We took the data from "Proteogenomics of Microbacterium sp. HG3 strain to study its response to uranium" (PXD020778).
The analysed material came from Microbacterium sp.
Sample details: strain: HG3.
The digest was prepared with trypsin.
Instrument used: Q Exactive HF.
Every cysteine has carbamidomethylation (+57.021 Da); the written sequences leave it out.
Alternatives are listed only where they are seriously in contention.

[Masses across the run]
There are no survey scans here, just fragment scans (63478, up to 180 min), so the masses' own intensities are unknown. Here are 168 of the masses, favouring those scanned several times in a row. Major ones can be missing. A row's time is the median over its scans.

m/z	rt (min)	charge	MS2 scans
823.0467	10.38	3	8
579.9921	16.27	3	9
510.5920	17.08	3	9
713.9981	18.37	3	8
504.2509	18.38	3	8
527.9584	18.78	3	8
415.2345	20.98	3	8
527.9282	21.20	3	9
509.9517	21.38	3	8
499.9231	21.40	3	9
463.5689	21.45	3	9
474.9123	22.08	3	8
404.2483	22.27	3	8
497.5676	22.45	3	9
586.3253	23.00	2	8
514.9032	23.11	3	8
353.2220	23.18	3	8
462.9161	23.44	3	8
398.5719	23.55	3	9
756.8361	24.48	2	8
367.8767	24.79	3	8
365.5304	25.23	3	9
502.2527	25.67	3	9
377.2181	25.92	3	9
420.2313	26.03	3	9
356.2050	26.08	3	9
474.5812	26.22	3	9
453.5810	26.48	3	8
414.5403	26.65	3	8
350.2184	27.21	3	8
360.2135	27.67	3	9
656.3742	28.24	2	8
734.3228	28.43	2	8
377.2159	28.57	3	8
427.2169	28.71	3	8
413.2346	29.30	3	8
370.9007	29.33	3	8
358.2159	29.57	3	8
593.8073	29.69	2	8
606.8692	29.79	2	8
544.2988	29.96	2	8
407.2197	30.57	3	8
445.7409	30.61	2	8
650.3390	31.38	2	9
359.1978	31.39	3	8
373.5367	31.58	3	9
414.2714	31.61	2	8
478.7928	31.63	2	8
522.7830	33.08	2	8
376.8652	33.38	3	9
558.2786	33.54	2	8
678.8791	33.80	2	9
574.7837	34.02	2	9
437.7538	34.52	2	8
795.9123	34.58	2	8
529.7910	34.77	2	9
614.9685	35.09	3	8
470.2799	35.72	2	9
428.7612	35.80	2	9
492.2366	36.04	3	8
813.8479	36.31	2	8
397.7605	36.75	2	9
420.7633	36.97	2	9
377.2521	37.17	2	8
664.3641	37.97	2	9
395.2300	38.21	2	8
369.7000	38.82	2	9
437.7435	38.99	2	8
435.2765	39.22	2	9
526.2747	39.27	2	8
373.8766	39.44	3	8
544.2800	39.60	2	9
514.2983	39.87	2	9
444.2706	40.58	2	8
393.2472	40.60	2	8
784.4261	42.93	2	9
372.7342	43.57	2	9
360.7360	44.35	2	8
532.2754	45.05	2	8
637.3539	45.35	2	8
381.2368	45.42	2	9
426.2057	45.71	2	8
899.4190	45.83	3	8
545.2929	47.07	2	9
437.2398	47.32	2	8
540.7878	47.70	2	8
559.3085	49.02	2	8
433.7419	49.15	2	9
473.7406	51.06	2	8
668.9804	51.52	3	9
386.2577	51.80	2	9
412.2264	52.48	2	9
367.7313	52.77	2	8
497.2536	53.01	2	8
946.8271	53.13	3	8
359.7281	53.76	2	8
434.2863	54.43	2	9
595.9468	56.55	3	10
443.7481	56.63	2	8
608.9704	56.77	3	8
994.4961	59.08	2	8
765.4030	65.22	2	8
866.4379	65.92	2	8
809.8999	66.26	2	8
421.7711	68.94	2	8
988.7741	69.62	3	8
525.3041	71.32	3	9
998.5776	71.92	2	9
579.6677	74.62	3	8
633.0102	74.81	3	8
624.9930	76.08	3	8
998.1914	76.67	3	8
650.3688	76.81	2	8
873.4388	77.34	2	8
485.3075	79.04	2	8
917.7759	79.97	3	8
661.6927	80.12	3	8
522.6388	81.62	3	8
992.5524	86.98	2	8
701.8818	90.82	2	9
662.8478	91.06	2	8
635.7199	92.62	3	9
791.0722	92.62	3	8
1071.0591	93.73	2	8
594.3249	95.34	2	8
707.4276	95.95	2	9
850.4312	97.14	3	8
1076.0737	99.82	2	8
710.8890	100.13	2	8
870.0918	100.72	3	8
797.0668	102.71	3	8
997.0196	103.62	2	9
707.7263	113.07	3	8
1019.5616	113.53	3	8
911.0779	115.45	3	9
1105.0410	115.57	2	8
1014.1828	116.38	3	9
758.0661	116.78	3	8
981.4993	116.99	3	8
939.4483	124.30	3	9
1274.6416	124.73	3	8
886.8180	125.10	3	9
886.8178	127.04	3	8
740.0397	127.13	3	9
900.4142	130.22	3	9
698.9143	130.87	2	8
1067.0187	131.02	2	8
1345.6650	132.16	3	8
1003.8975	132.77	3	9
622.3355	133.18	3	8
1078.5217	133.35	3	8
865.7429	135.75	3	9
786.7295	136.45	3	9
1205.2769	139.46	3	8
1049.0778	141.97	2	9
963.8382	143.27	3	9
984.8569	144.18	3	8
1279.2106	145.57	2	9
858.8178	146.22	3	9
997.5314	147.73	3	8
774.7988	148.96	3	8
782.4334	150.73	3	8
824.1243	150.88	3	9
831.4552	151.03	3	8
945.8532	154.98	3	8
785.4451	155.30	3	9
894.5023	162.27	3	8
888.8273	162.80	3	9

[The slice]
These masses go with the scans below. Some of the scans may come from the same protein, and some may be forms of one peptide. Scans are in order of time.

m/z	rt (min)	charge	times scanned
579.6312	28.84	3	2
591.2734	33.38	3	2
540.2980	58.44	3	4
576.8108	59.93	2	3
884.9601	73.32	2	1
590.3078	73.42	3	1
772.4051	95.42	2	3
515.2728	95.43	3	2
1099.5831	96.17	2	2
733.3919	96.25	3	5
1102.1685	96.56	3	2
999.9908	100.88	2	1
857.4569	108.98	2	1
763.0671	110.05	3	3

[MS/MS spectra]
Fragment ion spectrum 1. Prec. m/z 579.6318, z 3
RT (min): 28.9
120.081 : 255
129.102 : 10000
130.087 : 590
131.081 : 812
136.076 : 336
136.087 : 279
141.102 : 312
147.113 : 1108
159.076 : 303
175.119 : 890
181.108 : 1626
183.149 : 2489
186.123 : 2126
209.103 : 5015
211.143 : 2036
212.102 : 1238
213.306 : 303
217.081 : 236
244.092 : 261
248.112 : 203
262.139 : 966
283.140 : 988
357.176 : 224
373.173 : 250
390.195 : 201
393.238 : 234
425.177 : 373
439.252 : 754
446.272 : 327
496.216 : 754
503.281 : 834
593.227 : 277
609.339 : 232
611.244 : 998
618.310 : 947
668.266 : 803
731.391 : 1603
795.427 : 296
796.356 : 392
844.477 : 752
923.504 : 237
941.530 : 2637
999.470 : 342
Peak assignments:
147.113: y1 +K
262.139: y2 +D
390.195: y3 +Q
503.281: y4 +L
618.310: y5 +D
731.391: y6 +I
844.477: y7 +L
941.530: y8 +P
209.103: b2 +HA
425.177: b4 +TD
496.216: b5 +A
611.244: b6 +D
668.266: b7 +G
796.356: b8 +K
129.102: y1-H2O
130.087: y1-NH3
373.173: y3-NH3
593.227: b6-H2O
181.108: a2
183.149: internal PL-CO
186.123: internal GK
211.143: internal PL
217.081: internal TD
244.092: internal QD
357.176: internal DLQ
439.252: internal PLID
Hits:
#1 HATDADGKPLIDLQDK (0.99)

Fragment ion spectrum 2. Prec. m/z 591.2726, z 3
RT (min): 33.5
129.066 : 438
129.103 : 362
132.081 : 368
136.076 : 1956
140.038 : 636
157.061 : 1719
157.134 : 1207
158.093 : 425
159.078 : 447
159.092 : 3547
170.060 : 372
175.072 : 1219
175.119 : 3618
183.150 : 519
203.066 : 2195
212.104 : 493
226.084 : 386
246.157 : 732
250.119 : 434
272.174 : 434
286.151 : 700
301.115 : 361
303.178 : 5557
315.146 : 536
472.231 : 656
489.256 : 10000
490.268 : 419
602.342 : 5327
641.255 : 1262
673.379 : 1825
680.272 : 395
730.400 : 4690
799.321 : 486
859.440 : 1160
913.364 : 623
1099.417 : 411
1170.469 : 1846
Peak assignments:
175.119: y1 +R
246.157: y2 +A
303.178: y3 +G
489.256: y4 +W
602.342: y5 +L
673.379: y6 +A
730.400: y7 +G
859.440: y8 +E
203.066: b2 +SD
641.255: b6
799.321: b8 +GT
913.364: b9 +N
1170.469: b12 +EGA
158.093: y1-NH3
286.151: y3-NH3
472.231: y4-NH3
175.072: a2
129.066: internal GA
159.078: internal GT
301.115: internal NEG
315.146: internal WGA
159.092: Imm-W
Hits:
#1 SDATHEGTNEGALWGAR (0.99)

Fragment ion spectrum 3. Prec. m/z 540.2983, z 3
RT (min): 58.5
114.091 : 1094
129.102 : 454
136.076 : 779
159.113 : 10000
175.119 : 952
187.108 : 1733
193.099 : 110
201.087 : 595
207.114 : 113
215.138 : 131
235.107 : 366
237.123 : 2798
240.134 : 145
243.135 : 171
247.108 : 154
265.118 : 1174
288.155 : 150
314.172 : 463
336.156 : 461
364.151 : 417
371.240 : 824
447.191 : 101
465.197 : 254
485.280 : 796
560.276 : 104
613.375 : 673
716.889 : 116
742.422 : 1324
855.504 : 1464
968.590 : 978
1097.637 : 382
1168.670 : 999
Peak assignments:
175.119: y1 +R
371.240: y3 +PV
485.280: y4 +N
613.375: y5 +K
742.422: y6 +E
855.504: y7 +L
968.590: y8 +L
1097.637: y9 +E
1168.670: y10 +A
716.889: y12²⁺ +TY
187.108: b2 +SV
288.155: b3 +T
159.113: a2
201.087: internal AE
207.114: internal YA-CO
215.138: internal EL-CO
235.107: internal YA
237.123: internal TY-CO
243.135: internal EL
247.108: internal TY-H2O
265.118: internal TY
314.172: internal AEL
336.156: internal TYA
364.151: internal YAE
465.197: internal TYAE
136.076: Imm-Y
Hits:
#1 SVTYAELLEKNPVR (0.99)
Protein: 50S ribosomal protein L13 (rplM, A0ACD4B998, Microbacterium maritypicum)

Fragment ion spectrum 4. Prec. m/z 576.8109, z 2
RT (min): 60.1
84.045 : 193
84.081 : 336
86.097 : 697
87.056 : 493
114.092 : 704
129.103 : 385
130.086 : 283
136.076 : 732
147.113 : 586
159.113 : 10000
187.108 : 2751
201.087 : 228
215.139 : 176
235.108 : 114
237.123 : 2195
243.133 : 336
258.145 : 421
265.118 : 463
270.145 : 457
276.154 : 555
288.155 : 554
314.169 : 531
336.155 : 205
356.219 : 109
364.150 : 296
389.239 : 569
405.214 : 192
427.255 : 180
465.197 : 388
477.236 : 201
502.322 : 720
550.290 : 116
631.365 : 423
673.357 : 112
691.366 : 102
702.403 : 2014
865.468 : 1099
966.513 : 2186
Against scan 3, this peptide measures about 466.27 Da lighter. Recurring here: that scan's b2 and b3. Moved by the same mass: scan 3's y5 to 147.113 (y1 here), y6 to 276.154 (y2 here), y7 to 389.239 (y3 here), y8 to 502.322 (y4 here), y9 to 631.365 (y5 here).
Peak assignments:
147.113: y1 +K
276.154: y2 +E
389.239: y3 +L
502.322: y4 +L
631.365: y5 +E
702.403: y6 +A
865.468: y7 +Y
966.513: y8 +T
187.108: b2 +SV
288.155: b3 +T
129.103: y1-H2O
130.086: y1-NH3
258.145: y2-H2O
270.145: b3-H2O
159.113: a2
201.087: internal AE
215.139: internal EL-CO
235.108: internal YA
237.123: internal TY-CO
243.133: internal EL
265.118: internal TY
314.169: internal AEL
336.155: internal TYA
356.219: internal ELL
364.150: internal YAE
427.255: internal AELL
465.197: internal TYAE
477.236: internal YAEL
84.045: Imm-E-H2O
84.081: Imm-K-NH3
86.097: Imm-L/I
136.076: Imm-Y
Hits:
#1 SVTYAELLEK (0.99)
Protein: 50S ribosomal protein L13 (rplM, A0ACD4B998, Microbacterium maritypicum)

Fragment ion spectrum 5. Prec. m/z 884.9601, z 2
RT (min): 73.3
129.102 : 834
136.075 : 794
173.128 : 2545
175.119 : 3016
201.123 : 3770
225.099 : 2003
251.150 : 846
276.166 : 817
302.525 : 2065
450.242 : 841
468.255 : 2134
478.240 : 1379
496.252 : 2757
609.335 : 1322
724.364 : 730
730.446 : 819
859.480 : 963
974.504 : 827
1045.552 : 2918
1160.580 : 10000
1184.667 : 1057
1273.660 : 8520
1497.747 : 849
Peak assignments:
175.119: y1 +R
276.166: y2 +T
730.446: y6
859.480: y7 +E
974.504: y8 +D
1045.552: y9 +A
1160.580: y10 +D
1273.660: y11 +L
1497.747: y13 +SH
201.123: b2 +SL
496.252: b5 +ASH
609.335: b6 +L
724.364: b7 +D
478.240: b5-H2O
173.128: a2
468.255: a5
225.099: internal SH
251.150: internal HL
Hits:
#1 SLASHLDADEILEVTR (0.99)

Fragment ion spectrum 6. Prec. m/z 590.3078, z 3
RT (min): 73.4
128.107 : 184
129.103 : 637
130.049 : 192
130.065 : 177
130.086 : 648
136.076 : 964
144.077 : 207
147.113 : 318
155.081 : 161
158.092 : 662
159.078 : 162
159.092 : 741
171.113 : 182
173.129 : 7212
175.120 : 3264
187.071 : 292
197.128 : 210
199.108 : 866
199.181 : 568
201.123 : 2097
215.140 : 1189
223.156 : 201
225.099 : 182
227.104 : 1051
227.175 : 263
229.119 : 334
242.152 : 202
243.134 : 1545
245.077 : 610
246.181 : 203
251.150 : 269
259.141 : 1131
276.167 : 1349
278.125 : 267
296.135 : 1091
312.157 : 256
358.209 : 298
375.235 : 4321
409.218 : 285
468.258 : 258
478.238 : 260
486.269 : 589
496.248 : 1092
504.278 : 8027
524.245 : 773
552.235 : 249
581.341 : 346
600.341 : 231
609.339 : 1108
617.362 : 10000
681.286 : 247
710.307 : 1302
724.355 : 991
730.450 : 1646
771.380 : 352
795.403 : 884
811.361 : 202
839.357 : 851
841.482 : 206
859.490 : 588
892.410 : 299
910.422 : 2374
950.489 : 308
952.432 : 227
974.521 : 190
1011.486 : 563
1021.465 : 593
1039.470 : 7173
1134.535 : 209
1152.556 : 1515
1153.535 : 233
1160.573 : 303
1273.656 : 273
Same neutral mass as scan 5, in a different charge state and at about the same time. Shared peaks include that scan's b7, y1, y2, y6, y7, y8, y10 and y11.
Peak assignments:
175.120: y1 +R
276.167: y2 +T
375.235: y3 +V
504.278: y4 +E
617.362: y5 +L
730.450: y6 +I
859.490: y7 +E
974.521: y8 +D
1160.573: y10 +DA
1273.656: y11 +L
201.123: b2 +SL
496.248: b5 +ASH
609.339: b6 +L
724.355: b7 +D
795.403: b8 +A
910.422: b9 +D
1039.470: b10 +E
1152.556: b11 +I
158.092: y1-NH3
259.141: y2-NH3
358.209: y3-NH3
486.269: y4-H2O
600.341: y5-NH3
841.482: y7-H2O
478.238: b5-H2O
892.410: b9-H2O
1021.465: b10-H2O
1134.535: b11-H2O
173.129: a2
468.258: a5
581.341: a6
159.078: internal AS
187.071: internal DA
199.181: internal IL-CO
215.140: internal EI-CO
223.156: internal HL-CO
225.099: internal SH
227.175: internal IL
229.119: internal LD
243.134: internal EI
245.077: internal DE
251.150: internal HL
278.125: internal ASH-H2O
296.135: internal ASH
409.218: internal LASH
Hits:
#1 SLASHLDADEILEVTR (0.99)

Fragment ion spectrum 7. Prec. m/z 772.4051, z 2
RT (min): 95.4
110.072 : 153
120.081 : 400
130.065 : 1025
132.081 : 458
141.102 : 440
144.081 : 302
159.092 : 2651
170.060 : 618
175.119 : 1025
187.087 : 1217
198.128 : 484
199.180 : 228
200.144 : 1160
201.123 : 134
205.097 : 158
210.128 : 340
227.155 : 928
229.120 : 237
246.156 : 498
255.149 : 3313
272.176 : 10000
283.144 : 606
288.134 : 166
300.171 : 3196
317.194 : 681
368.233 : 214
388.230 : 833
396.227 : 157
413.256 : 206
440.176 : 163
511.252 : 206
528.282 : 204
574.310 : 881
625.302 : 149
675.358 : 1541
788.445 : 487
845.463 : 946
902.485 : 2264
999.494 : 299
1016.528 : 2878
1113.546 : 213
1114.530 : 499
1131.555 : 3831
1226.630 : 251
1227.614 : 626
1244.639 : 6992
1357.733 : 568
Peak assignments:
175.119: y1 +R
246.156: y2 +A
317.194: y3 +A
388.230: y4 +A
574.310: y5 +W
675.358: y6 +T
788.445: y7 +L
845.463: y8 +G
902.485: y9 +G
1016.528: y10 +N
1131.555: y11 +D
1244.639: y12 +L
1357.733: y13 +I
300.171: b2 +WI
413.256: b3 +L
528.282: b4 +D
1227.614: b11
999.494: y10-NH3
1113.546: y11-H2O
1114.530: y11-NH3
1226.630: y12-H2O
625.302: b5-NH3
272.176: a2
201.123: internal LD-CO
229.120: internal LD
288.134: internal TW
159.092: Imm-W
Hits:
#1 WILDNGGLTWAAAR (0.99)

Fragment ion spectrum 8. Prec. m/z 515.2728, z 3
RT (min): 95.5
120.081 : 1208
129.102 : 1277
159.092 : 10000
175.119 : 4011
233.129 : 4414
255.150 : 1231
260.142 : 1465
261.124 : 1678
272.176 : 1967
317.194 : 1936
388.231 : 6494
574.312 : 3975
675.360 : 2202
The same neutral mass as scan 7, in a different charge state and at about the same time. The peaks in common include scan 7's y1, y3, y4, y5 and y6.
Peak assignments:
175.119: y1 +R
317.194: y3 +AA
388.231: y4 +A
574.312: y5 +W
675.360: y6 +T
272.176: a2
159.092: Imm-W
Hits:
#1 WILDNGGLTWAAAR (0.90)

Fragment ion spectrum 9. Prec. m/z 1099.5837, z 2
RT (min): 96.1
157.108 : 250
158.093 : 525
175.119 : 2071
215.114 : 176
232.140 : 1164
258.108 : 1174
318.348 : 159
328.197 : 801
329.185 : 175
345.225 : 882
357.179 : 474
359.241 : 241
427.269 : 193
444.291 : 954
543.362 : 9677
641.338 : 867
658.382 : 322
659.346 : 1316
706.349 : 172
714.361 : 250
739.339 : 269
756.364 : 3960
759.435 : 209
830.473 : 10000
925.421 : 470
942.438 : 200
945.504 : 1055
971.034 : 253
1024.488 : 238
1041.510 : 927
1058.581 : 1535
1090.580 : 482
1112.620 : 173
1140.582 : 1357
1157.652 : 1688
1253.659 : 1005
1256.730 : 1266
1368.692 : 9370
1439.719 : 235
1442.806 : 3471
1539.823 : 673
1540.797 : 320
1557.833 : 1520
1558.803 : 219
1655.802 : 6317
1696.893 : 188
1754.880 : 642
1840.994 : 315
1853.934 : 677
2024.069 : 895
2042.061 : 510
Peak assignments:
175.119: y1 +R
232.140: y2 +G
345.225: y3 +L
444.291: y4 +V
543.362: y5 +V
658.382: y6 +D
759.435: y7 +T
830.473: y8 +A
945.504: y9 +D
1058.581: y10 +I
1157.652: y11 +V
1256.730: y12 +V
1442.806: y13 +W
1557.833: y14 +D
971.034: y17²⁺ +VQR
258.108: b3 +AGE
357.179: b4 +V
641.338: b6 +QR
756.364: b7 +D
942.438: b8 +W
1041.510: b9 +V
1140.582: b10 +V
1253.659: b11 +I
1368.692: b12 +D
1439.719: b13 +A
1540.797: b14 +T
1655.802: b15 +D
1754.880: b16 +V
1853.934: b17 +V
2024.069: b19 +LG
157.108: y1-H2O
158.093: y1-NH3
215.114: y2-NH3
328.197: y3-NH3
427.269: y4-NH3
1539.823: y14-H2O
1696.893: y15-NH3
739.339: b7-NH3
925.421: b8-NH3
1024.488: b9-NH3
1090.580: prec-H2O²⁺
Hits:
#1 AGEVQRDWVVIDATDVVLGR (0.99)
Protein: 50S ribosomal protein L13 (rplM, A0ACD4B998, Microbacterium maritypicum)

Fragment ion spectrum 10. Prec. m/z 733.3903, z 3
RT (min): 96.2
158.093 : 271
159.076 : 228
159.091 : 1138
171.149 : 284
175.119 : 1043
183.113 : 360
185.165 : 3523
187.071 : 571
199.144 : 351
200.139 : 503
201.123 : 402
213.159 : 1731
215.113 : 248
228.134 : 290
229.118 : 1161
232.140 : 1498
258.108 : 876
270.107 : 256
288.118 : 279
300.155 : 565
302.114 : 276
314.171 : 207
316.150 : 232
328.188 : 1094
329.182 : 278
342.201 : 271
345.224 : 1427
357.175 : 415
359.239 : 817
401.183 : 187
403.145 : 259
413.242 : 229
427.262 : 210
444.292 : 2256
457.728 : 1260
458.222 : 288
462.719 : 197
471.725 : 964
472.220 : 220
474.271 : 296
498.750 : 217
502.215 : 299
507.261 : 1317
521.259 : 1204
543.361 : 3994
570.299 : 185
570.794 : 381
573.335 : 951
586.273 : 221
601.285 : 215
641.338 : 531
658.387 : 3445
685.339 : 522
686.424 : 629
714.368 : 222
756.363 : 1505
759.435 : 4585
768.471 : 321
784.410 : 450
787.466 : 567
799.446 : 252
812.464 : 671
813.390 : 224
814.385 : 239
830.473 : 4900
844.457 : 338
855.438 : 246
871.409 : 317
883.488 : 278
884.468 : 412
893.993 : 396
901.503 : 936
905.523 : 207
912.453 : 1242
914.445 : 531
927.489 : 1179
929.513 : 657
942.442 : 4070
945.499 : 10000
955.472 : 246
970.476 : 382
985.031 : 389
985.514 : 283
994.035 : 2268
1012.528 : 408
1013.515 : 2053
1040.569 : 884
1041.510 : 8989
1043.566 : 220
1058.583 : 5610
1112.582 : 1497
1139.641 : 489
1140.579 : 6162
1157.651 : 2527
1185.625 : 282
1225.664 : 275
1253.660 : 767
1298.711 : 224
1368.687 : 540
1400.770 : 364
Same neutral mass as scan 9, at another charge and at about the same time. Recurring here: scan 9's y4, y5, y6, y7, y8, y9, y10 and y11.
Peak assignments:
175.119: y1 +R
232.140: y2 +G
345.224: y3 +L
444.292: y4 +V
543.361: y5 +V
658.387: y6 +D
759.435: y7 +T
830.473: y8 +A
945.499: y9 +D
1058.583: y10 +I
1157.651: y11 +V
258.108: b3 +AGE
357.175: b4 +V
641.338: b6 +QR
756.363: b7 +D
942.442: b8 +W
471.725: b8²⁺
1041.510: b9 +V
521.259: b9²⁺
1140.579: b10 +V
570.794: b10²⁺
1253.660: b11 +I
1368.687: b12 +D
1012.528: b19²⁺
158.093: y1-NH3
215.113: y2-NH3
427.262: y4-NH3
812.464: y8-H2O
1040.569: y10-H2O
1139.641: y11-H2O
462.719: b8-H2O²⁺
329.182: a4
914.445: a8
1013.515: a9
1112.582: a10
1225.664: a11
159.076: internal GE-CO
171.149: internal VV-CO
187.071: internal GE
199.144: internal VV
200.139: internal VQ-CO
201.123: internal EV-CO
228.134: internal VQ
229.118: internal EV
270.107: internal DAT-H2O
288.118: internal DAT
300.155: internal IDA
302.114: internal DW
314.171: internal DVV
316.150: internal TDV
328.188: internal VID
401.183: internal DWV
403.145: internal DATD
586.273: internal QRDW
159.091: Imm-W
Hits:
#1 AGEVQRDWVVIDATDVVLGR (0.99)
Protein: 50S ribosomal protein L13 (rplM, A0ACD4B998, Microbacterium maritypicum)
Probably mixed in: LVEAVMRPSTTLNTIVDALR, 3+, precursor 733.74. Ions: b2 213.159, b3 342.201, y3 359.239, b4 413.242, y5 573.335, y6 686.424, y7 787.466, b7 799.446, b11 1185.625, b12 1298.711, y13 1400.770

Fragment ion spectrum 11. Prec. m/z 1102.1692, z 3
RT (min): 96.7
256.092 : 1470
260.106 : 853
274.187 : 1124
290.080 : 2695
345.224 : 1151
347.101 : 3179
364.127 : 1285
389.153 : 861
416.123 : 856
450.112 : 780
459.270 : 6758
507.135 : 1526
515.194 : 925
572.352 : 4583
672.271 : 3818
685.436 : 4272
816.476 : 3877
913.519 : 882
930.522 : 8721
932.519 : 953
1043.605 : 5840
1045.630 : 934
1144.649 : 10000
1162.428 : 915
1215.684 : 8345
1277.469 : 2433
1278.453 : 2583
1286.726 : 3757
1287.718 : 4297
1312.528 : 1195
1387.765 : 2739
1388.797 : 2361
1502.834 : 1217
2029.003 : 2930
Peak assignments:
274.187: y2 +VR
345.224: y3 +A
459.270: y4 +N
572.352: y5 +I
685.436: y6 +L
816.476: y7 +M
930.522: y8 +N
1043.605: y9 +L
1144.649: y10 +T
1215.684: y11 +A
1286.726: y12 +A
1387.765: y13 +T
347.101: b3 +GCE
507.135: b4 +C
1162.428: b10
1277.469: b11 +D
260.106: internal CV
290.080: internal CE
450.112: internal CEC
Hits:
#1 GCECVGYQAHDPQGNEDTAATLNMLINAVR (0.99)

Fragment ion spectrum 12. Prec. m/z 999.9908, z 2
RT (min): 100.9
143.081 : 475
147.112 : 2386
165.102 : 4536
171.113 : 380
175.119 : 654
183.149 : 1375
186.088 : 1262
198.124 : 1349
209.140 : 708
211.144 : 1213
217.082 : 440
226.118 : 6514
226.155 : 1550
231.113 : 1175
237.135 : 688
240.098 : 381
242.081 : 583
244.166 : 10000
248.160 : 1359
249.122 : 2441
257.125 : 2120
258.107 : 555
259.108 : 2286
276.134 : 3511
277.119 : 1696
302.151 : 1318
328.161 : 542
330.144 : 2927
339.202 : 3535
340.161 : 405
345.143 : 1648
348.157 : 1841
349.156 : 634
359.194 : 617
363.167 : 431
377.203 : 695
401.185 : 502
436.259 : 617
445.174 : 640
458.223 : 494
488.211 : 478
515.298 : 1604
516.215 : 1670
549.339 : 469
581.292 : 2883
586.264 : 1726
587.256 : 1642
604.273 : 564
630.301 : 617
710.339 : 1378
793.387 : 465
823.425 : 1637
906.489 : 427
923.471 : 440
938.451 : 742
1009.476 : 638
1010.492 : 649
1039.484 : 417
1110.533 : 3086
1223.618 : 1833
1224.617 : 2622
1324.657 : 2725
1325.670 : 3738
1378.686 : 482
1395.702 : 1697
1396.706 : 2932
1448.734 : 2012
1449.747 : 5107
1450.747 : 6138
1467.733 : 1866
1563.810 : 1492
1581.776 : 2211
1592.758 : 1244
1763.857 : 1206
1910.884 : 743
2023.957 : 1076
Peak assignments:
147.112: y1 +K
248.160: y2 +T
377.203: y3 +E
581.292: y5 +GF
710.339: y6 +E
823.425: y7 +L
938.451: y8 +D
1009.476: y9 +A
1110.533: y10 +T
1223.618: y11 +L
1324.657: y12 +T
1395.702: y13 +A
277.119: b2 +EF
348.157: b3 +A
604.273: b6 +ANA
359.194: y3-H2O
1378.686: y13-NH3
1448.734: y14-H2O
259.108: b2-H2O
330.144: b3-H2O
401.185: b4-H2O
516.215: b5-NH3
586.264: b6-H2O
587.256: b6-NH3
249.122: a2
257.125: internal AAN
328.161: internal AANA
1224.617: y11 M+1
1325.670: y12 M+1
Hits:
#1 EFAANAATLTADLEGFETK (0.99)
Probably mixed in: FQSEQILFSNLVNEDSQILYDRDPK, 3+, precursor 1000.17. Ions: y2 244.166, b2 276.134, b3 363.167, y4 515.298, y6 793.387, y13 1592.758

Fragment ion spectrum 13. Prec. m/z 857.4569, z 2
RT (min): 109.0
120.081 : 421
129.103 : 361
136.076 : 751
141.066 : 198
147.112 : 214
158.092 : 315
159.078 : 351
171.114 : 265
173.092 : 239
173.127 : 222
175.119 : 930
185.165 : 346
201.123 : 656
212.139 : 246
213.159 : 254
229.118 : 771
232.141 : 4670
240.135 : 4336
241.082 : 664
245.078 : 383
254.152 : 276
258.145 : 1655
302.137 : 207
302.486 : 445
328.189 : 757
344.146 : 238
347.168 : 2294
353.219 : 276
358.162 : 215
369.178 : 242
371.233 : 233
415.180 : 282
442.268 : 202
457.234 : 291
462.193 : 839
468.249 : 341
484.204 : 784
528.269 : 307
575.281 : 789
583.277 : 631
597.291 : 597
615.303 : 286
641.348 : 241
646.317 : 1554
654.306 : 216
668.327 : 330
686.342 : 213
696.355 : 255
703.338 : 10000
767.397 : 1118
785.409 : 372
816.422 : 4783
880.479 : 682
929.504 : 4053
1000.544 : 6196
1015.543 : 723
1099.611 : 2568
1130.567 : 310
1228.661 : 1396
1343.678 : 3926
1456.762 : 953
Peak assignments:
175.119: y1 +R
232.141: y2 +G
347.168: y3 +D
462.193: y4 +D
575.281: y5 +L
646.317: y6 +A
703.338: y7 +G
816.422: y8 +L
929.504: y9 +L
1000.544: y10 +A
1099.611: y11 +V
1228.661: y12 +E
1343.678: y13 +D
1456.762: y14 +I
159.078: b2 +GT
258.145: b3 +V
371.233: b4 +I
615.303: b6 +DE
785.409: b8 +VA
158.092: y1-NH3
141.066: b2-H2O
240.135: b3-H2O
353.219: b4-H2O
468.249: b5-H2O
597.291: b6-H2O
696.355: b7-H2O
767.397: b8-H2O
880.479: b9-H2O
171.114: internal VA
173.127: internal TV-CO
185.165: internal VI-CO
201.123: internal TV
213.159: internal VI
229.118: internal ID
245.078: internal DE
328.189: internal VID
344.146: internal DEV
358.162: internal IDE
415.180: internal DEVA
457.234: internal VIDE
Hits:
#1 GTVIDEVALLGALDDGR (0.99)

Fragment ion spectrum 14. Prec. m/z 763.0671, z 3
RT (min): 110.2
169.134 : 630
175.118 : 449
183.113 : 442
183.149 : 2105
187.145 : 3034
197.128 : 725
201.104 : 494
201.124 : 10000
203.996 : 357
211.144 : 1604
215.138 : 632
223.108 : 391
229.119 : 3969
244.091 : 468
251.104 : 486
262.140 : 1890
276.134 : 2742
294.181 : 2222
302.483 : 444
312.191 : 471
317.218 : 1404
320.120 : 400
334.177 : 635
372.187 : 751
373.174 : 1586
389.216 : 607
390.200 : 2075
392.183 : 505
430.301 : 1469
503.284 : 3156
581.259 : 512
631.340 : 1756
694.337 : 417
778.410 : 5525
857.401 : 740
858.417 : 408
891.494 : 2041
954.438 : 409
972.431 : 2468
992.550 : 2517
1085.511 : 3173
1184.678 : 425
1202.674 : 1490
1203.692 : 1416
Peak assignments:
262.140: y2 +DK
390.200: y3 +Q
503.284: y4 +I
631.340: y5 +Q
778.410: y6 +F
891.494: y7 +I
992.550: y8 +T
1202.674: y10 +PL
229.119: b2 +DL
392.183: b3 +Y
857.401: b7
972.431: b8 +D
1085.511: b9 +L
372.187: y3-H2O
373.174: y3-NH3
1184.678: y10-H2O
201.124: a2
183.149: internal LP-CO
187.145: internal LT-CO
197.128: internal LT-H2O
211.144: internal LP
215.138: internal LT
223.108: internal YS-CO
244.091: internal QD
251.104: internal YS
276.134: internal FQ
294.181: internal PLT-H2O
312.191: internal PLT
389.216: internal IFQ
Hits:
#1 DLYSSYKDLPLTIFQIQDK (0.99)

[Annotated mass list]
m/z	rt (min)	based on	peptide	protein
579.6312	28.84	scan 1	HATDADGKPLIDLQDK	-
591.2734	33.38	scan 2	SDATHEGTNEGALWGAR	-
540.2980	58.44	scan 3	SVTYAELLEKNPVR	rplM
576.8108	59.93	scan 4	SVTYAELLEK	rplM
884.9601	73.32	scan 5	SLASHLDADEILEVTR	-
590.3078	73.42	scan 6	SLASHLDADEILEVTR	-
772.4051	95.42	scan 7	WILDNGGLTWAAAR	-
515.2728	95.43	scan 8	WILDNGGLTWAAAR	-
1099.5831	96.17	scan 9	AGEVQRDWVVIDATDVVLGR	rplM
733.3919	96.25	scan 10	AGEVQRDWVVIDATDVVLGR	rplM
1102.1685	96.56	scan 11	GCECVGYQAHDPQGNEDTAATLNMLINAVR	-
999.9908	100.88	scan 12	EFAANAATLTADLEGFETK	-
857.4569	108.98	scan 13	GTVIDEVALLGALDDGR	-
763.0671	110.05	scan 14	DLYSSYKDLPLTIFQIQDK	-

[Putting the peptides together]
- Scans 3, 4, 9 and 10: 3 peptides of 50S ribosomal protein L13 (rplM, A0ACD4B998, Microbacterium maritypicum). These scans cover residues 9-28 and 87-100 of its 148 residues.